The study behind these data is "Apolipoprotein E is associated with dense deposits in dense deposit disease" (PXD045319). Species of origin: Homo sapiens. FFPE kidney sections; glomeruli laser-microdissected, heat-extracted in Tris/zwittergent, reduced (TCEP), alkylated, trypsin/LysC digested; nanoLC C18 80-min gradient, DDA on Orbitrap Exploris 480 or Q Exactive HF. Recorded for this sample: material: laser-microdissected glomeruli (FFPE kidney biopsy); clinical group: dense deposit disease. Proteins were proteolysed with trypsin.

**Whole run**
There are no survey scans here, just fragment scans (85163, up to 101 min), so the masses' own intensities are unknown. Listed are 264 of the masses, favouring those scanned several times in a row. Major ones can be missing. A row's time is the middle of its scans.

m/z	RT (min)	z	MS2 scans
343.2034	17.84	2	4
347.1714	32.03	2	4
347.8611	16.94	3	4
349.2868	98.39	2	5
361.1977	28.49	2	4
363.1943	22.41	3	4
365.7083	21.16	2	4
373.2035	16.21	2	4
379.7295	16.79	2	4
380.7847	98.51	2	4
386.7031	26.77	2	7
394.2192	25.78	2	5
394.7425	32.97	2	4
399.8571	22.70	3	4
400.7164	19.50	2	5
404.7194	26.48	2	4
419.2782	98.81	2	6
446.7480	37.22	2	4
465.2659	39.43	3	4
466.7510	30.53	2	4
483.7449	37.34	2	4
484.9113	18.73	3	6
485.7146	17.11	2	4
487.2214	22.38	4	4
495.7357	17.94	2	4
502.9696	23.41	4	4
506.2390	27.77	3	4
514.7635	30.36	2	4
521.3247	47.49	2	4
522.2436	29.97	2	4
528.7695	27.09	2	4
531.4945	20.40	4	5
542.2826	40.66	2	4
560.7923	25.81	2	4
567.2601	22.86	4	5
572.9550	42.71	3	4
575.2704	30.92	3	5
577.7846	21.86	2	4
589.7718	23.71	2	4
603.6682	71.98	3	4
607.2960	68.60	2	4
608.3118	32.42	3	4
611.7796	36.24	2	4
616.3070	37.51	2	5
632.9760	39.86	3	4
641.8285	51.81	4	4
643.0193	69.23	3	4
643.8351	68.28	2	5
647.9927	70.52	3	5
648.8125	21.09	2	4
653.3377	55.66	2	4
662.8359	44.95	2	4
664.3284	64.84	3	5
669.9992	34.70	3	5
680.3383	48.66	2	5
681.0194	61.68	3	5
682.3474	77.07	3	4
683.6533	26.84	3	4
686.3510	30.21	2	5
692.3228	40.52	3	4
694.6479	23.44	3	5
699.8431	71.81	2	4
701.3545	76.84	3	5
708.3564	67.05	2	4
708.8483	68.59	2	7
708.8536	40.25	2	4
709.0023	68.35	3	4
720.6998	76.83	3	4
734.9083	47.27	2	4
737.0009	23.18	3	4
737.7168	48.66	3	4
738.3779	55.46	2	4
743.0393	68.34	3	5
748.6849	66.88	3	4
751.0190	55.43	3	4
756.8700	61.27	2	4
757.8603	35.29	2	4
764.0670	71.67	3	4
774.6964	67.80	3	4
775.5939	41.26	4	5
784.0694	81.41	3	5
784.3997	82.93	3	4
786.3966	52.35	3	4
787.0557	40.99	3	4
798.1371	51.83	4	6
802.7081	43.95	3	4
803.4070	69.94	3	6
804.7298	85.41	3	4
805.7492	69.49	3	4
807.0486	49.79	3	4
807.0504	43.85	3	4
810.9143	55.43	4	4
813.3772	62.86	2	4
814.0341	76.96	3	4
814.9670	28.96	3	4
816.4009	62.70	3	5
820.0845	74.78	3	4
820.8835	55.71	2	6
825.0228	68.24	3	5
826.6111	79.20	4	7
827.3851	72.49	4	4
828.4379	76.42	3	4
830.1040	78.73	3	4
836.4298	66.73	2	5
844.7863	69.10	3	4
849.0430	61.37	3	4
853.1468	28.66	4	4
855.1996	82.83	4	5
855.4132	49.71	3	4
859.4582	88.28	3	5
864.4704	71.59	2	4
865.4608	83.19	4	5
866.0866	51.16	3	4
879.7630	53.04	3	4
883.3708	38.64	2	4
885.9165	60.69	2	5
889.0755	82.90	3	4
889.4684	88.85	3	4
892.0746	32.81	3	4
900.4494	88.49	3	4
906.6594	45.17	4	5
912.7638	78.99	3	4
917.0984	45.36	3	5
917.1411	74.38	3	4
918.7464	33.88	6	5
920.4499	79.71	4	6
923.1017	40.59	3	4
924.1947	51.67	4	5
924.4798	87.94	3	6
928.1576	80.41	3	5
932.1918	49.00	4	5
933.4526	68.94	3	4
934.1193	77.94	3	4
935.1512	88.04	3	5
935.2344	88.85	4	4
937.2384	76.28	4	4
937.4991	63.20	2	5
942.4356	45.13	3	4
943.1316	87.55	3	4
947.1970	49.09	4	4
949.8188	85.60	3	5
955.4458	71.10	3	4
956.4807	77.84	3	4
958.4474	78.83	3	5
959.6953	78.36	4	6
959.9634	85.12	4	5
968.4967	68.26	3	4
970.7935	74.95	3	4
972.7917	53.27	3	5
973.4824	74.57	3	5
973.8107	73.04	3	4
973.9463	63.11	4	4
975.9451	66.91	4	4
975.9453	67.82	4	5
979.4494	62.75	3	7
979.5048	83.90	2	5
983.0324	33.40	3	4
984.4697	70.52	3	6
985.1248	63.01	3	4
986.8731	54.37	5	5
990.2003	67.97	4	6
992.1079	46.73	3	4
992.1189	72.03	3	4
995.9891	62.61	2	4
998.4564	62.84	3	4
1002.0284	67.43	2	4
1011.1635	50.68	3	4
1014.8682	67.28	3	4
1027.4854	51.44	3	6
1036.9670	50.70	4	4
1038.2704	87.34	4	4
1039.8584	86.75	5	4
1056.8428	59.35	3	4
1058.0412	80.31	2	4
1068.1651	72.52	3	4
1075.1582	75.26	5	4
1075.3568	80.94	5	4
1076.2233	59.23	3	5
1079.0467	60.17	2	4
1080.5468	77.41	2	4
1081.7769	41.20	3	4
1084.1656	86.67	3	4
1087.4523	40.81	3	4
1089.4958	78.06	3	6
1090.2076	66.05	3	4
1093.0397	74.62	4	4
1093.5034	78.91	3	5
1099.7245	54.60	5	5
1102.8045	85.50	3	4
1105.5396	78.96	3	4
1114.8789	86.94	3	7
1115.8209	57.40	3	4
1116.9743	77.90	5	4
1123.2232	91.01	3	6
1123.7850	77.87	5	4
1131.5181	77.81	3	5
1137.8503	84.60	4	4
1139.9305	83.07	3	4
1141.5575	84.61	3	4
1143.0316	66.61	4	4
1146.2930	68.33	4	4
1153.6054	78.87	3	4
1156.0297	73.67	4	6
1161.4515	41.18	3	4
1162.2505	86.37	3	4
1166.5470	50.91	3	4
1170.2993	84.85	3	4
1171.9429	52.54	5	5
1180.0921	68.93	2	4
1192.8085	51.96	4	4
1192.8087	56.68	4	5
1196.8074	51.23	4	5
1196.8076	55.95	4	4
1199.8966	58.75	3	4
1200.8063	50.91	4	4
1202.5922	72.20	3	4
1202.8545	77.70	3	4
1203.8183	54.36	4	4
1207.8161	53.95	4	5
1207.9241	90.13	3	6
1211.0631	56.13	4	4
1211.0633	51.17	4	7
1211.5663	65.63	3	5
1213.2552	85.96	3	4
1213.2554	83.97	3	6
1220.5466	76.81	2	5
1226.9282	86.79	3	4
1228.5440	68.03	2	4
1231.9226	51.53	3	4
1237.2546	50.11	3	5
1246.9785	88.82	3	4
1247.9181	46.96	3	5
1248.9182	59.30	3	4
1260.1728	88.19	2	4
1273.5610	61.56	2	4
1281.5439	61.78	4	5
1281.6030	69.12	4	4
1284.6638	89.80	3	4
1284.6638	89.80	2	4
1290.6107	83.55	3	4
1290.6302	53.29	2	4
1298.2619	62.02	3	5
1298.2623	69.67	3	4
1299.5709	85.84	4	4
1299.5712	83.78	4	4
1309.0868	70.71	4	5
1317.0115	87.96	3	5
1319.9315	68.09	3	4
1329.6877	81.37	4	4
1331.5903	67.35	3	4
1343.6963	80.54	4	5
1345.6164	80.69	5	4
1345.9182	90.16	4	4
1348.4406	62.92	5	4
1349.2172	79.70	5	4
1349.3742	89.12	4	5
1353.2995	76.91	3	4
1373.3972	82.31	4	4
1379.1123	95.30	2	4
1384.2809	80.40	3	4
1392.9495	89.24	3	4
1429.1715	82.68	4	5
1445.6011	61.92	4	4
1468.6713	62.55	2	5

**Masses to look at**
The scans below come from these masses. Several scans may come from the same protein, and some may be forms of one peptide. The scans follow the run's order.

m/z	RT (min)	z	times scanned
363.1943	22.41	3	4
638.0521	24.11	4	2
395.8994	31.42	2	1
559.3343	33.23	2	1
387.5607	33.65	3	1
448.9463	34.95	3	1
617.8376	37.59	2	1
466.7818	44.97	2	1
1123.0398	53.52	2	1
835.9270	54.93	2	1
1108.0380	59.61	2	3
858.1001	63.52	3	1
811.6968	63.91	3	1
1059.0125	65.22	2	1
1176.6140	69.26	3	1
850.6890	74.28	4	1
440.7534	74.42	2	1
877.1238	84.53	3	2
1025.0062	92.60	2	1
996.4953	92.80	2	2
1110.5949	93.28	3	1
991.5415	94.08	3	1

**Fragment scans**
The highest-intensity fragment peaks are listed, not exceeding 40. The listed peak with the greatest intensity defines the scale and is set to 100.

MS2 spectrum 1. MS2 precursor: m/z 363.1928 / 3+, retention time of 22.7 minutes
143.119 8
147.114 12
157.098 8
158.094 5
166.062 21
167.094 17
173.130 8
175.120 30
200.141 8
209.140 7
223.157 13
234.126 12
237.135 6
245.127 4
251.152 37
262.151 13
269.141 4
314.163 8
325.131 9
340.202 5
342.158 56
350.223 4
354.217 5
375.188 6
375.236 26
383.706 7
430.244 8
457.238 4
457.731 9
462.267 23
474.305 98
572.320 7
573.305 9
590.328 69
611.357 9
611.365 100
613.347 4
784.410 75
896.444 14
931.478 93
Best candidate: GVFH[Carbamidomethyl]QTVSR
Match probability: 0.85
Source protein: Collagen alpha-1(VI) chain (COL6A1, P12109)
Fragment matches:
- y1, 175.120
- y2, 262.151
- y4, 462.267
- y5, 590.328
- y6, 784.410
- y7, 931.478
- b2, 157.098
- b8++, 457.238
- y1-NH3, 158.094
- y2-NH3, 245.127
- y5-H2O, 572.320
- y5-NH3, 573.305
- y6-H2O++, 383.706
- y7-NH3++, 457.731
- int(FH[Carbamidomethyl]-CO), 314.163
- int(FH[Carbamidomethyl]), 342.158

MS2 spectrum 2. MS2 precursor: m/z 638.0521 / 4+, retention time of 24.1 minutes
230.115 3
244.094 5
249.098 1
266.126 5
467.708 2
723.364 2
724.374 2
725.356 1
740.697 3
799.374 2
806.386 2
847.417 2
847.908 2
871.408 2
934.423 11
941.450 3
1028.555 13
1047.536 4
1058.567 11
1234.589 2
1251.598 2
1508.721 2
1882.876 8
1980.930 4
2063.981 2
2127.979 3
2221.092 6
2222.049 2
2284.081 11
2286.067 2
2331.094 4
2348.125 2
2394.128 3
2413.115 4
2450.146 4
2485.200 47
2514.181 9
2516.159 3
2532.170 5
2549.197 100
Best candidate: none found

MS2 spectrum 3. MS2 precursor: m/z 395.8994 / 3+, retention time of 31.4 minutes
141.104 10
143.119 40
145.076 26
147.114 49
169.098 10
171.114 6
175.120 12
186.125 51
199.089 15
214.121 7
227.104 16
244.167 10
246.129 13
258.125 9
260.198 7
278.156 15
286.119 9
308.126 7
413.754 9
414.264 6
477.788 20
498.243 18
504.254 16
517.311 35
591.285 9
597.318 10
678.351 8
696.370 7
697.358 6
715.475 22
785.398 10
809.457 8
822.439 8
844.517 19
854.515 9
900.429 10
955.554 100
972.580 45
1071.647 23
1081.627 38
Best candidate: NVQELK[Methyl]EAIK
Match probability: 0.70
Close rivals: NVQELKE[Methyl]AIK, probability 0.15
Source protein: Collagen alpha-1(VI) chain (COL6A1, P12109)
Fragment matches under the best match:
- y1, 147.114
- y2, 260.198
- y6, 715.475
- y7, 844.517
- y8, 972.580
- y9, 1071.647
- b2, 214.121
- y7-H2O++, 413.754
- y8-NH3, 955.554
- y8-H2O++, 477.788
- a2, 186.125

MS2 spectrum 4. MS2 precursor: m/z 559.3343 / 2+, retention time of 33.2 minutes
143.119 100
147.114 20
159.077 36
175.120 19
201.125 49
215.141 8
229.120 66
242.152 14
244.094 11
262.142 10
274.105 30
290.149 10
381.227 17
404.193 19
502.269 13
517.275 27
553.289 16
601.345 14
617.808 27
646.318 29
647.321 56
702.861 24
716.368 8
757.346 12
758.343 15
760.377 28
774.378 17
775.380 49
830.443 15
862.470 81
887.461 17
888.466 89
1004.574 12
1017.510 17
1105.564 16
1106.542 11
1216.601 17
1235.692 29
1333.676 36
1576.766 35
Best candidate: LK[Methyl]PYGALVDK
Match probability: 0.40
Source protein: Collagen alpha-1(VI) chain (COL6A1, P12109), if the peptide is right
Fragment matches:
- y1, 147.114
- y2, 262.142
- y8, 862.470
- y9, 1004.574

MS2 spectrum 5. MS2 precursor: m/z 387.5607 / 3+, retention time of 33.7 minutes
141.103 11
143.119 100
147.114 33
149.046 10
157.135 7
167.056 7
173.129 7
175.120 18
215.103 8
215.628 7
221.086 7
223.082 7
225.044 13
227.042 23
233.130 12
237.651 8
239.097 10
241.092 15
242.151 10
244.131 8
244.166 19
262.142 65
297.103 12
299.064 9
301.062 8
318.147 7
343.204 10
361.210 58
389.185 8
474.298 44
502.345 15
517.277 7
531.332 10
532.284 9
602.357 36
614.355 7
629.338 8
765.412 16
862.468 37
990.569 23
Best candidate: [Carbamidomethyl]-LKPYGALVDK
Match probability: 0.75
Close rivals: LK[Carbamidomethyl]PYGALVDK, probability 0.10
Source protein: Collagen alpha-1(VI) chain (COL6A1, P12109)
Fragment matches under the best match:
- y1, 147.114
- y2, 262.142
- y3, 361.210
- y4, 474.298
- y4++, 237.651
- y6, 602.357
- y7, 765.412
- y8, 862.468
- y9, 990.569
- y2-H2O, 244.131
- y3-H2O, 343.204
- b2-H2O++, 141.103
- a1, 143.119
- int(VD), 215.103
- int(GAL), 242.151
- int(PYG), 318.147
- int(PYGA), 389.185

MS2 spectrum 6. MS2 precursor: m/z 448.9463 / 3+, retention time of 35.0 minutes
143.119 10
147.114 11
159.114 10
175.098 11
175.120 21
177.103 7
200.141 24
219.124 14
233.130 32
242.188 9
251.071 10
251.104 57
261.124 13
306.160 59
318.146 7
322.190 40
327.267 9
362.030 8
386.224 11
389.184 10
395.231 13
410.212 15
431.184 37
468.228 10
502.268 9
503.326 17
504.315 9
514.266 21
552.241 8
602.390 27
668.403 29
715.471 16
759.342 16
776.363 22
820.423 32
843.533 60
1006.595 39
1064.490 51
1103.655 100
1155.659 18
Best candidate: LKPYGALVDK[Methyl]VK
Match probability: 0.70
Close rivals: LKPYGALVD[Methyl]KVK, probability 0.10; LKPYGALVDKVK[Methyl], probability 0.05
Source protein: Collagen alpha-1(VI) chain (COL6A1, P12109)
Fragment matches under the best match:
- y1, 147.114
- y4, 503.326
- y5, 602.390
- y6, 715.471
- y8, 843.533
- y9, 1006.595
- y10, 1103.655
- b2, 242.188
- int(PYG), 318.146
- int(PYGA), 389.184
- int(PYGAL), 502.268

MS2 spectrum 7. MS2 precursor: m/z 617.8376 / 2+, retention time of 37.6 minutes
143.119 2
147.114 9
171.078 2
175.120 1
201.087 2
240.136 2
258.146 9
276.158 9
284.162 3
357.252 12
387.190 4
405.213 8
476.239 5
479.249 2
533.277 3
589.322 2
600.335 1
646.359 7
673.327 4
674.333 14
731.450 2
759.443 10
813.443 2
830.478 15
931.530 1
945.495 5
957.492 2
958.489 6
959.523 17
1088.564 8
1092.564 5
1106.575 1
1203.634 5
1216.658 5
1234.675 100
Best candidate: QFEKIAEELK
Match probability: 0.50
Close rivals: QFEKIAELEK, probability 0.40
Source protein: Synaptonemal complex protein 1 (SYCP1, Q15431), if the peptide is right
Fragment matches under the best match:
- y1, 147.114
- y5, 589.322
- b4, 533.277
- b5, 646.359
- b9, 1088.564
- precursor, 1234.675

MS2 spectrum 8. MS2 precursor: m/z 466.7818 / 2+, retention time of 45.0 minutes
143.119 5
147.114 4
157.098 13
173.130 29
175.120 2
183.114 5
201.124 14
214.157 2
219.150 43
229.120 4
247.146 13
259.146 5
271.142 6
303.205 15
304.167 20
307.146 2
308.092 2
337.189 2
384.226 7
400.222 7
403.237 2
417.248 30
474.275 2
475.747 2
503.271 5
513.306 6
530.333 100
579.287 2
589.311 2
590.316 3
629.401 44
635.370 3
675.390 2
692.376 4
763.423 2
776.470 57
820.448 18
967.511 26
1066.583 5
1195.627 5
Best candidate: VGVFIIER
Match probability: 0.85
Close rivals: VGFVIIER, probability 0.15
Source protein: Cadherin-1 (CDH1, P12830)
Fragment matches under the best match:
- y1, 175.120
- y2, 304.167
- y3, 417.248
- y4, 530.333
- y6, 776.470
- b2, 157.098
- b4, 403.237
- b6, 629.401
- y3-NH3, 400.222
- y4-NH3, 513.306
- int(VF-CO), 219.150
- int(VF), 247.146

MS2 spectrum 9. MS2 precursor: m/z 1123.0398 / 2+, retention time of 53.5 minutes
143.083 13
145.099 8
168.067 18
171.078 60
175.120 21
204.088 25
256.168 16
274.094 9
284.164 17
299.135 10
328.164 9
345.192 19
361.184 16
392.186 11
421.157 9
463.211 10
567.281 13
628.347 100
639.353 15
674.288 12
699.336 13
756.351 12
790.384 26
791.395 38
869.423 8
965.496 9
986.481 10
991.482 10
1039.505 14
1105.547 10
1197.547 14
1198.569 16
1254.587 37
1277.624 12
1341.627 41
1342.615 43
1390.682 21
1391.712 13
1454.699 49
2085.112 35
Best candidate: no peptide assigned

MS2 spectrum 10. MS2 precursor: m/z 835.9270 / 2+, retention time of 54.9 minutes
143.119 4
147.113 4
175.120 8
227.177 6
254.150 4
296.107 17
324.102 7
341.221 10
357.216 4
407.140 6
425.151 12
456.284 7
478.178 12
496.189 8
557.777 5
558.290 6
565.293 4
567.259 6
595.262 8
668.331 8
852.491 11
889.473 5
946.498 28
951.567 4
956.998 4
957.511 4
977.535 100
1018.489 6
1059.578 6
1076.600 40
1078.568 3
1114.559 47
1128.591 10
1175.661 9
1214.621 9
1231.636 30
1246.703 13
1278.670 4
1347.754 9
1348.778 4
Best candidate: C[Carbamidomethyl]YTAVVPLVYGGE[Methyl]TK
Match probability: 0.65
Close rivals: C[Carbamidomethyl]YTAVVPLVYGGETK[Methyl], probability 0.15
Source protein: Immunoglobulin J chain (JCHAIN, P01591)
Fragment matches under the best match:
- y1, 147.113
- y6, 668.331
- y9, 977.535
- y10, 1076.600
- y11, 1175.661
- y12, 1246.703
- y13, 1347.754
- b2, 324.102
- b3, 425.151
- b4, 496.189
- b5, 595.262
- y10-NH3, 1059.578
- b3-H2O, 407.140
- b4-H2O, 478.178
- a2, 296.107
- a5, 567.259

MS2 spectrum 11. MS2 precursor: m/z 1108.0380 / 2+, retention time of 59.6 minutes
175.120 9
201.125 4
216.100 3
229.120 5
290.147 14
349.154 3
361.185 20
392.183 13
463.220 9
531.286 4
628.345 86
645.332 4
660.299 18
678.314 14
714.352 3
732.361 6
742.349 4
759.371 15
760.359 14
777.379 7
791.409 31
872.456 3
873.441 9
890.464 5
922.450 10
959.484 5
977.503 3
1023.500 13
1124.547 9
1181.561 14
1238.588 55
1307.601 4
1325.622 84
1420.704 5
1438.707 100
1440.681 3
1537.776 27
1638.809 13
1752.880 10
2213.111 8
Best candidate: DLYANTVLSGGTTMYPGIADR
Match probability: 0.99
Source protein: Actin, cytoplasmic 2 (ACTG1, P63261) (or a close relative)
Fragment matches:
- y1, 175.120
- y2, 290.147
- y3, 361.185
- y5, 531.286
- y6, 628.345
- y7, 791.409
- y8, 922.450
- y9, 1023.500
- y10, 1124.547
- y11, 1181.561
- y12, 1238.588
- y13, 1325.622
- y14, 1438.707
- y15, 1537.776
- y17, 1752.880
- b2, 229.120
- b3, 392.183
- b4, 463.220
- b6, 678.314
- b7, 777.379
- b8, 890.464
- b9, 977.503
- y13-H2O, 1307.601
- y14-H2O, 1420.704
- b6-H2O, 660.299
- b7-H2O, 759.371
- b7-NH3, 760.359
- b8-H2O, 872.456
- b8-NH3, 873.441
- b9-H2O, 959.484
- a2, 201.125
- int(NT), 216.100
- int(YAN), 349.154

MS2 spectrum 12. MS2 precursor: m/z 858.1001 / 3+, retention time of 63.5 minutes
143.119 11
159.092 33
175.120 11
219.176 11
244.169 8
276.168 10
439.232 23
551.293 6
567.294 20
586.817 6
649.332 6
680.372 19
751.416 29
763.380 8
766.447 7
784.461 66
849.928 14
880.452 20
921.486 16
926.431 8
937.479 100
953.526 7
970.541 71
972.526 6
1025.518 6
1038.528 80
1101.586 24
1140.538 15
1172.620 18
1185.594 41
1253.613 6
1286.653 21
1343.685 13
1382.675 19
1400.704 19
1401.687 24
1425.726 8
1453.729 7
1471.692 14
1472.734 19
Best candidate: EAIK[Methyl]SLQWMAGGTFTGEALQYTR
Match probability: 0.70
Close rivals: E[Methyl]AIKSLQWMAGGTFTGEALQYTR, probability 0.15
Source protein: Collagen alpha-1(VI) chain (COL6A1, P12109)
Fragment matches under the best match:
- y1, 175.120
- y2, 276.168
- y3, 439.232
- y4, 567.294
- y5, 680.372
- y6, 751.416
- y7, 880.452
- y8, 937.479
- y9, 1038.528
- y10, 1185.594
- y12, 1343.685
- y13, 1400.704
- b7, 784.461
- b8, 970.541
- b9, 1101.586
- b9++, 551.293
- b10, 1172.620
- b10++, 586.817
- b12, 1286.653
- y13-H2O, 1382.675
- y14-H2O, 1453.729
- b7-H2O, 766.447
- b8-NH3, 953.526
- imm(W), 159.092

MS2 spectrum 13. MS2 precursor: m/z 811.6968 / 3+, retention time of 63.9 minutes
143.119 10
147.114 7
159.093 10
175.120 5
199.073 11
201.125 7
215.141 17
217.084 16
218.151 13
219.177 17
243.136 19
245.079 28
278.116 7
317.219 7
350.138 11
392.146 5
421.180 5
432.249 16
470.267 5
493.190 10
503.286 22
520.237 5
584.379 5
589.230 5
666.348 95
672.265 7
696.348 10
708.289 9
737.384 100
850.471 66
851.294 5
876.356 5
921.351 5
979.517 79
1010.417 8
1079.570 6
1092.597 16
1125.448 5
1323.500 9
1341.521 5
Best candidate: DEFTNTC[Carbamidomethyl]AADSEIELAYADVAK
Match probability: 0.99
Source protein: Chloride intracellular channel protein 5 (CLIC5, Q9NZA1)
Fragment matches:
- y1, 147.114
- y2, 218.151
- y3, 317.219
- y4, 432.249
- y5, 503.286
- y6, 666.348
- y7, 737.384
- y8, 850.471
- y9, 979.517
- y10, 1092.597
- b2, 245.079
- b3, 392.146
- b4, 493.190
- b6, 708.289
- y2-NH3, 201.125
- y5-H2O++, 243.136
- b5-H2O, 589.230
- b7-NH3, 851.294
- b8-H2O, 921.351
- b12-H2O, 1323.500
- a2, 217.084
- int(YAD), 350.138

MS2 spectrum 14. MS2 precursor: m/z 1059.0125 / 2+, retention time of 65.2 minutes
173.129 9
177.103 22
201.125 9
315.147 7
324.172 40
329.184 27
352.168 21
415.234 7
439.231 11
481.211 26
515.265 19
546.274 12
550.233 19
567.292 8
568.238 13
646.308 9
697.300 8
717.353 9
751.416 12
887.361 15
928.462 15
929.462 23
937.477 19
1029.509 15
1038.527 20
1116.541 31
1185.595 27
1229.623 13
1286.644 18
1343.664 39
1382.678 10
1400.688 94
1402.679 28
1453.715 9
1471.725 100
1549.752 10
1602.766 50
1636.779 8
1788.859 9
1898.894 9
Best candidate: SLQWMAGGTFTGEALQYTR
Match probability: 0.99
Source protein: Collagen alpha-1(VI) chain (COL6A1, P12109)
Fragment matches:
- y3, 439.231
- y4, 567.292
- y6, 751.416
- y8, 937.477
- y9, 1038.527
- y10, 1185.595
- y11, 1286.644
- y12, 1343.664
- y13, 1400.688
- y14, 1471.725
- y15, 1602.766
- y16, 1788.859
- b2, 201.125
- b3, 329.184
- b4, 515.265
- b5, 646.308
- y13-H2O, 1382.678
- y14-H2O, 1453.715
- y17-H2O, 1898.894
- a2, 173.129
- int(QW), 315.147

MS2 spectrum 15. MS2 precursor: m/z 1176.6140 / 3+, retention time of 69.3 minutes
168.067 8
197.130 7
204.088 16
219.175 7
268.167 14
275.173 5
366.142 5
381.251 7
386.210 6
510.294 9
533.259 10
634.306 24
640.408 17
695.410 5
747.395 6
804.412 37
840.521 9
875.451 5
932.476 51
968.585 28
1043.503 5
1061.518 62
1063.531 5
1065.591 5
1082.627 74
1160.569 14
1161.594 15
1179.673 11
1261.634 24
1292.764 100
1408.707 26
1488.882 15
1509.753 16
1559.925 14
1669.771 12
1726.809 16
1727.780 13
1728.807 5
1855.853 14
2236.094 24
Best candidate: KLVAEVSLQNPLPVALEGC[Carbamidomethyl]TFTVEGAGLTEEQK
Match probability: 0.99
Source protein: Protein-glutamine gamma-glutamyltransferase 2 (TGM2, P21980)
Fragment matches:
- y2, 275.173
- y4, 533.259
- y5, 634.306
- y6, 747.395
- y7, 804.412
- y8, 875.451
- y9, 932.476
- y10, 1061.518
- y12, 1261.634
- y13, 1408.707
- y14, 1509.753
- y15, 1669.771
- y16, 1726.809
- y17, 1855.853
- y21, 2236.094
- b6, 640.408
- b8, 840.521
- b9, 968.585
- b10, 1082.627
- b11, 1179.673
- b12, 1292.764
- b13++, 695.410
- b14, 1488.882
- b15, 1559.925
- y3-H2O, 386.210
- y10-H2O, 1043.503
- b10-NH3, 1065.591
- int(PV), 197.130
- int(PVA), 268.167
- int(LPVA), 381.251
- int(PVALE), 510.294

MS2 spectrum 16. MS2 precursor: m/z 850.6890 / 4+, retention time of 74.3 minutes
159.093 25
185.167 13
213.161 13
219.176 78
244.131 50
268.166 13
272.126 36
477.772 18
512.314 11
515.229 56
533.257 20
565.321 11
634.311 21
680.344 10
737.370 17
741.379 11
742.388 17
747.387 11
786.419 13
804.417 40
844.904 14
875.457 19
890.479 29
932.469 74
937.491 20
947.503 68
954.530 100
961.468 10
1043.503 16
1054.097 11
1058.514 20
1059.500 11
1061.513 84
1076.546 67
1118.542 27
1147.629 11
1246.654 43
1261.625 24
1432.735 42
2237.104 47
Relative to scan 15, the neutral mass is about 128.09 Da lighter. Shared peaks include that scan's y4, y5, y6, y7, y8, y9, y10 and y12. Shifted by that mass: scan 15's b6 to 512.314 (b5 here), b10 to 954.530 (b9 here).
Best candidate: LVAEVSLQNPLPVALEGC[Carbamidomethyl]TFTVEGAGLTEEQK
Match probability: 0.90
Source protein: Protein-glutamine gamma-glutamyltransferase 2 (TGM2, P21980)
Fragment matches:
- y4, 533.257
- y5, 634.311
- y6, 747.387
- y7, 804.417
- y8, 875.457
- y9, 932.469
- y10, 1061.513
- y12, 1261.625
- y21++, 1118.542
- b2, 213.161
- b5, 512.314
- b9, 954.530
- y10-H2O, 1043.503
- b9-NH3, 937.491
- b11-NH3, 1147.629
- a2, 185.167
- int(PVA), 268.166

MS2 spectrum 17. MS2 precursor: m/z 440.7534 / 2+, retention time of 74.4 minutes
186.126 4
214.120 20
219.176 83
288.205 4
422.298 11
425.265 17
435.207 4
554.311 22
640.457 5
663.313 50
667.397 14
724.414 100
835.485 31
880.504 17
Best candidate: unidentified

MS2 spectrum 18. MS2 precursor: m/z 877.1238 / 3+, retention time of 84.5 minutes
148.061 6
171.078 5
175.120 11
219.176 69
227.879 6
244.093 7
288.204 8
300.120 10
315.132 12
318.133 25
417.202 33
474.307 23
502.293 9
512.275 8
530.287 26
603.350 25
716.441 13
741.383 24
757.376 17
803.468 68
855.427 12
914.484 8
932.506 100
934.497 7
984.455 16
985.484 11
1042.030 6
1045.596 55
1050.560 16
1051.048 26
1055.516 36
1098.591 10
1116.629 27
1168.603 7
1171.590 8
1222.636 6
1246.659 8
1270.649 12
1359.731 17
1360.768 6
Best candidate: STEVLPEKTDAVNEALESLESVLR
Match probability: 0.99
Source protein: Utrophin (UTRN, P46939)
Fragment matches:
- y1, 175.120
- y2, 288.204
- y4, 474.307
- y5, 603.350
- y6, 716.441
- y7, 803.468
- y8, 932.506
- y9, 1045.596
- y10, 1116.629
- y12, 1359.731
- y19++, 1050.560
- b3, 318.133
- b4, 417.202
- b5, 530.287
- b11, 1171.590
- b12, 1270.649
- b14++, 757.376
- y8-H2O, 914.484
- y19-NH3++, 1042.030
- y20-NH3++, 1098.591
- b2-H2O, 171.078
- b3-H2O, 300.120
- b5-H2O, 512.275
- a5, 502.293
- int(NE), 244.093
- int(NEA), 315.132

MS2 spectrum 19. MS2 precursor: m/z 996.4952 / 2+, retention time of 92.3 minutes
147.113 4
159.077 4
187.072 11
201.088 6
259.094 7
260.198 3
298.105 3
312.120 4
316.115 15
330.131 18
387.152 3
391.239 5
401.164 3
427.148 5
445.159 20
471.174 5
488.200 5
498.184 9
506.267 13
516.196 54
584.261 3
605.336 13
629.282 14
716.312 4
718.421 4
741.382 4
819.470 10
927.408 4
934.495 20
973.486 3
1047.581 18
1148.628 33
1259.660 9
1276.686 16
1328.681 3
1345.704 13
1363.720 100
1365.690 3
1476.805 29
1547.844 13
Best candidate: DAEEAISQTIDTIVDMIK
Match probability: 0.99
Source protein: Collagen alpha-1(VI) chain (COL6A1, P12109)
Fragment matches:
- y1, 147.113
- y2, 260.198
- y3, 391.239
- y4, 506.267
- y5, 605.336
- y6, 718.421
- y7, 819.470
- y8, 934.495
- y9, 1047.581
- y10, 1148.628
- y11, 1276.686
- y12, 1363.720
- y13, 1476.805
- y14, 1547.844
- b2, 187.072
- b3, 316.115
- b4, 445.159
- b5, 516.196
- b6, 629.282
- b7, 716.312
- y11-NH3, 1259.660
- y12-H2O, 1345.704
- b3-H2O, 298.105
- b4-H2O, 427.148
- b5-H2O, 498.184
- b9-H2O, 927.408
- a2, 159.077
- a5, 488.200
- int(AE), 201.088
- int(EE), 259.094
- int(AEE-H2O), 312.120
- int(AEE), 330.131

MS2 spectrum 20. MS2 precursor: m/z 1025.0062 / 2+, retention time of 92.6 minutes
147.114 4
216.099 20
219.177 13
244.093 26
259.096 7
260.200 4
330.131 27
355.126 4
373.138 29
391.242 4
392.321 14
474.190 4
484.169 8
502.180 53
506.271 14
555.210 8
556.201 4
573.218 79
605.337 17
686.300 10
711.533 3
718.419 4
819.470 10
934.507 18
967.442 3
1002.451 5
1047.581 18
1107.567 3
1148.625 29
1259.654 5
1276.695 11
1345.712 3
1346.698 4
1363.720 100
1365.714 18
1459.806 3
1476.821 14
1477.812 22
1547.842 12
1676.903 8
Best candidate: [Carbamidomethyl]-DAEEAISQTIDTIVDMIK
Match probability: 0.50
Close rivals: D[Carbamidomethyl]AEEAISQTIDTIVDMIK, probability 0.10
Source protein: Collagen alpha-1(VI) chain (COL6A1, P12109), if the peptide is right
Fragment matches under the best match:
- y1, 147.114
- y2, 260.200
- y3, 391.242
- y4, 506.271
- y5, 605.337
- y6, 718.419
- y7, 819.470
- y8, 934.507
- y9, 1047.581
- y10, 1148.625
- y11, 1276.695
- y12, 1363.720
- y13, 1476.821
- y14, 1547.842
- y15, 1676.903
- b2, 244.093
- b3, 373.138
- b4, 502.180
- b5, 573.218
- b6, 686.300
- b9, 1002.451
- y11-NH3, 1259.654
- y12-H2O, 1345.712
- y12-NH3, 1346.698
- y13-NH3, 1459.806
- b3-H2O, 355.126
- b4-H2O, 484.169
- b5-H2O, 555.210
- a2, 216.099
- int(EE), 259.096
- int(AEE), 330.131
- y13 isotope, 1477.812

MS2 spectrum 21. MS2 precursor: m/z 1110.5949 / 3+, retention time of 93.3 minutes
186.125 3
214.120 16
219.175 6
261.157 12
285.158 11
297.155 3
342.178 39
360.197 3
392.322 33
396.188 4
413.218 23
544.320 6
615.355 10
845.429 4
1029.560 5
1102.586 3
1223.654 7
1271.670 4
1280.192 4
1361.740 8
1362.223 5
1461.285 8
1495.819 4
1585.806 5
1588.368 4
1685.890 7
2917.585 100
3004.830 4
Best candidate: [Carbamidomethyl]-VGAGAPVYLAAVLEYLTAEILELAGNAARDNK
Match probability: 0.40
Source protein: Histone H2A type 1-C (H2AC6, Q93077) (or a close relative), if the peptide is right
Fragment matches:
- y2, 261.157
- y8, 845.429
- y10, 1029.560
- y12, 1271.670
- y16, 1685.890
- y20++, 1102.586
- y27, 2917.585
- b2, 214.120
- b3, 285.158
- b4, 342.178
- b5, 413.218
- a2, 186.125
- int(AGAP), 297.155
- int(PVY), 360.197
- int(PVYLA), 544.320
- int(PVYLAA), 615.355

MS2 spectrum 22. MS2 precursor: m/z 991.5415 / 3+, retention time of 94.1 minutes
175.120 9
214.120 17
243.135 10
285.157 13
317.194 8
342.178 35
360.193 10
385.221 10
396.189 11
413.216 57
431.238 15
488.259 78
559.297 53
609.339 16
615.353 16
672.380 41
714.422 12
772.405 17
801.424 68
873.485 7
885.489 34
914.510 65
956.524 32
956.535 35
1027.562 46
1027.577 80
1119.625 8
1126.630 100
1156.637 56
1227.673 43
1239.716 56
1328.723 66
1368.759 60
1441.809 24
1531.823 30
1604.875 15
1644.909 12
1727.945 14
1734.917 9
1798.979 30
Best candidate: [Carbamidomethyl]-VGAGAPVYLAAVLEYLTAEILELAGNAAR
Match probability: 0.60
Source protein: Histone H2A type 1-C (H2AC6, Q93077) (or a close relative), if the peptide is right
Fragment matches:
- y1, 175.120
- y3, 317.194
- y4, 431.238
- y5, 488.259
- y6, 559.297
- y7, 672.380
- y8, 801.424
- y9, 914.510
- y11, 1156.637
- y12, 1227.673
- y13, 1328.723
- y14, 1441.809
- y15, 1604.875
- b2, 214.120
- b3, 285.157
- b4, 342.178
- b5, 413.216
- b7, 609.339
- b8, 772.405
- b9, 885.489
- b10, 956.524
- b11, 1027.562
- b12, 1126.630
- b13, 1239.716
- b14, 1368.759
- b15, 1531.823
- b16, 1644.909
- b17-H2O, 1727.945
- b18-H2O, 1798.979
- a5, 385.221
- int(LE), 243.135
- int(PVY), 360.193
- int(PVYLAA), 615.353

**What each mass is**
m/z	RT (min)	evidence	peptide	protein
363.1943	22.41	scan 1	GVFH[Carbamidomethyl]QTVSR	COL6A1
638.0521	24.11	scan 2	unassigned	-
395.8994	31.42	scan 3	NVQELK[Methyl]EAIK (site uncertain)	COL6A1
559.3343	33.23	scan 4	LK[Methyl]PYGALVDK (only a guess)	COL6A1, if the peptide is right
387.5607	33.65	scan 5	[Carbamidomethyl]-LKPYGALVDK (site uncertain)	COL6A1
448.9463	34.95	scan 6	LKPYGALVDK[Methyl]VK (site uncertain)	COL6A1
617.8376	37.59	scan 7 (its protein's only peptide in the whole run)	QFEKIAEELK (only a guess)	SYCP1, if the peptide is right (rests on one peptide)
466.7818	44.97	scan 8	VGVFIIER	CDH1
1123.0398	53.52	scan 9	unassigned	-
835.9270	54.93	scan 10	C[Carbamidomethyl]YTAVVPLVYGGE[Methyl]TK (site uncertain)	JCHAIN
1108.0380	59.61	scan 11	DLYANTVLSGGTTMYPGIADR	ACTG1 (or a close relative)
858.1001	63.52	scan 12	EAIK[Methyl]SLQWMAGGTFTGEALQYTR (site uncertain)	COL6A1
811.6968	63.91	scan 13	DEFTNTC[Carbamidomethyl]AADSEIELAYADVAK	CLIC5
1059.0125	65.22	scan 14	SLQWMAGGTFTGEALQYTR	COL6A1
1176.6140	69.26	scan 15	KLVAEVSLQNPLPVALEGC[Carbamidomethyl]TFTVEGAGLTEEQK	TGM2
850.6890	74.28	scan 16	LVAEVSLQNPLPVALEGC[Carbamidomethyl]TFTVEGAGLTEEQK	TGM2
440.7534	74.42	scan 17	unassigned	-
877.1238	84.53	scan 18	STEVLPEKTDAVNEALESLESVLR	UTRN
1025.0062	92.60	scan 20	[Carbamidomethyl]-DAEEAISQTIDTIVDMIK (only a guess)	COL6A1, if the peptide is right
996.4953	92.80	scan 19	DAEEAISQTIDTIVDMIK	COL6A1
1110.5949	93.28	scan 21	[Carbamidomethyl]-VGAGAPVYLAAVLEYLTAEILELAGNAARDNK (only a guess)	H2AC6 (or a close relative), if the peptide is right
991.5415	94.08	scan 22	[Carbamidomethyl]-VGAGAPVYLAAVLEYLTAEILELAGNAAR (uncertain)	H2AC6 (or a close relative), if the peptide is right

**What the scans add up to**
- Scans 1, 3, 5, 6, 12, 14 and 19: 7 peptides of Collagen alpha-1(VI) chain (COL6A1, P12109). These scans cover residues 52-63, 223-240, 683-711 and 1015-1023 of its 1028 residues. Scans 4 and 20 may belong here too.
- Scans 15 and 16: 2 peptides of Protein-glutamine gamma-glutamyltransferase 2 (TGM2, P21980). These scans cover residues 602-634 of its 687 residues.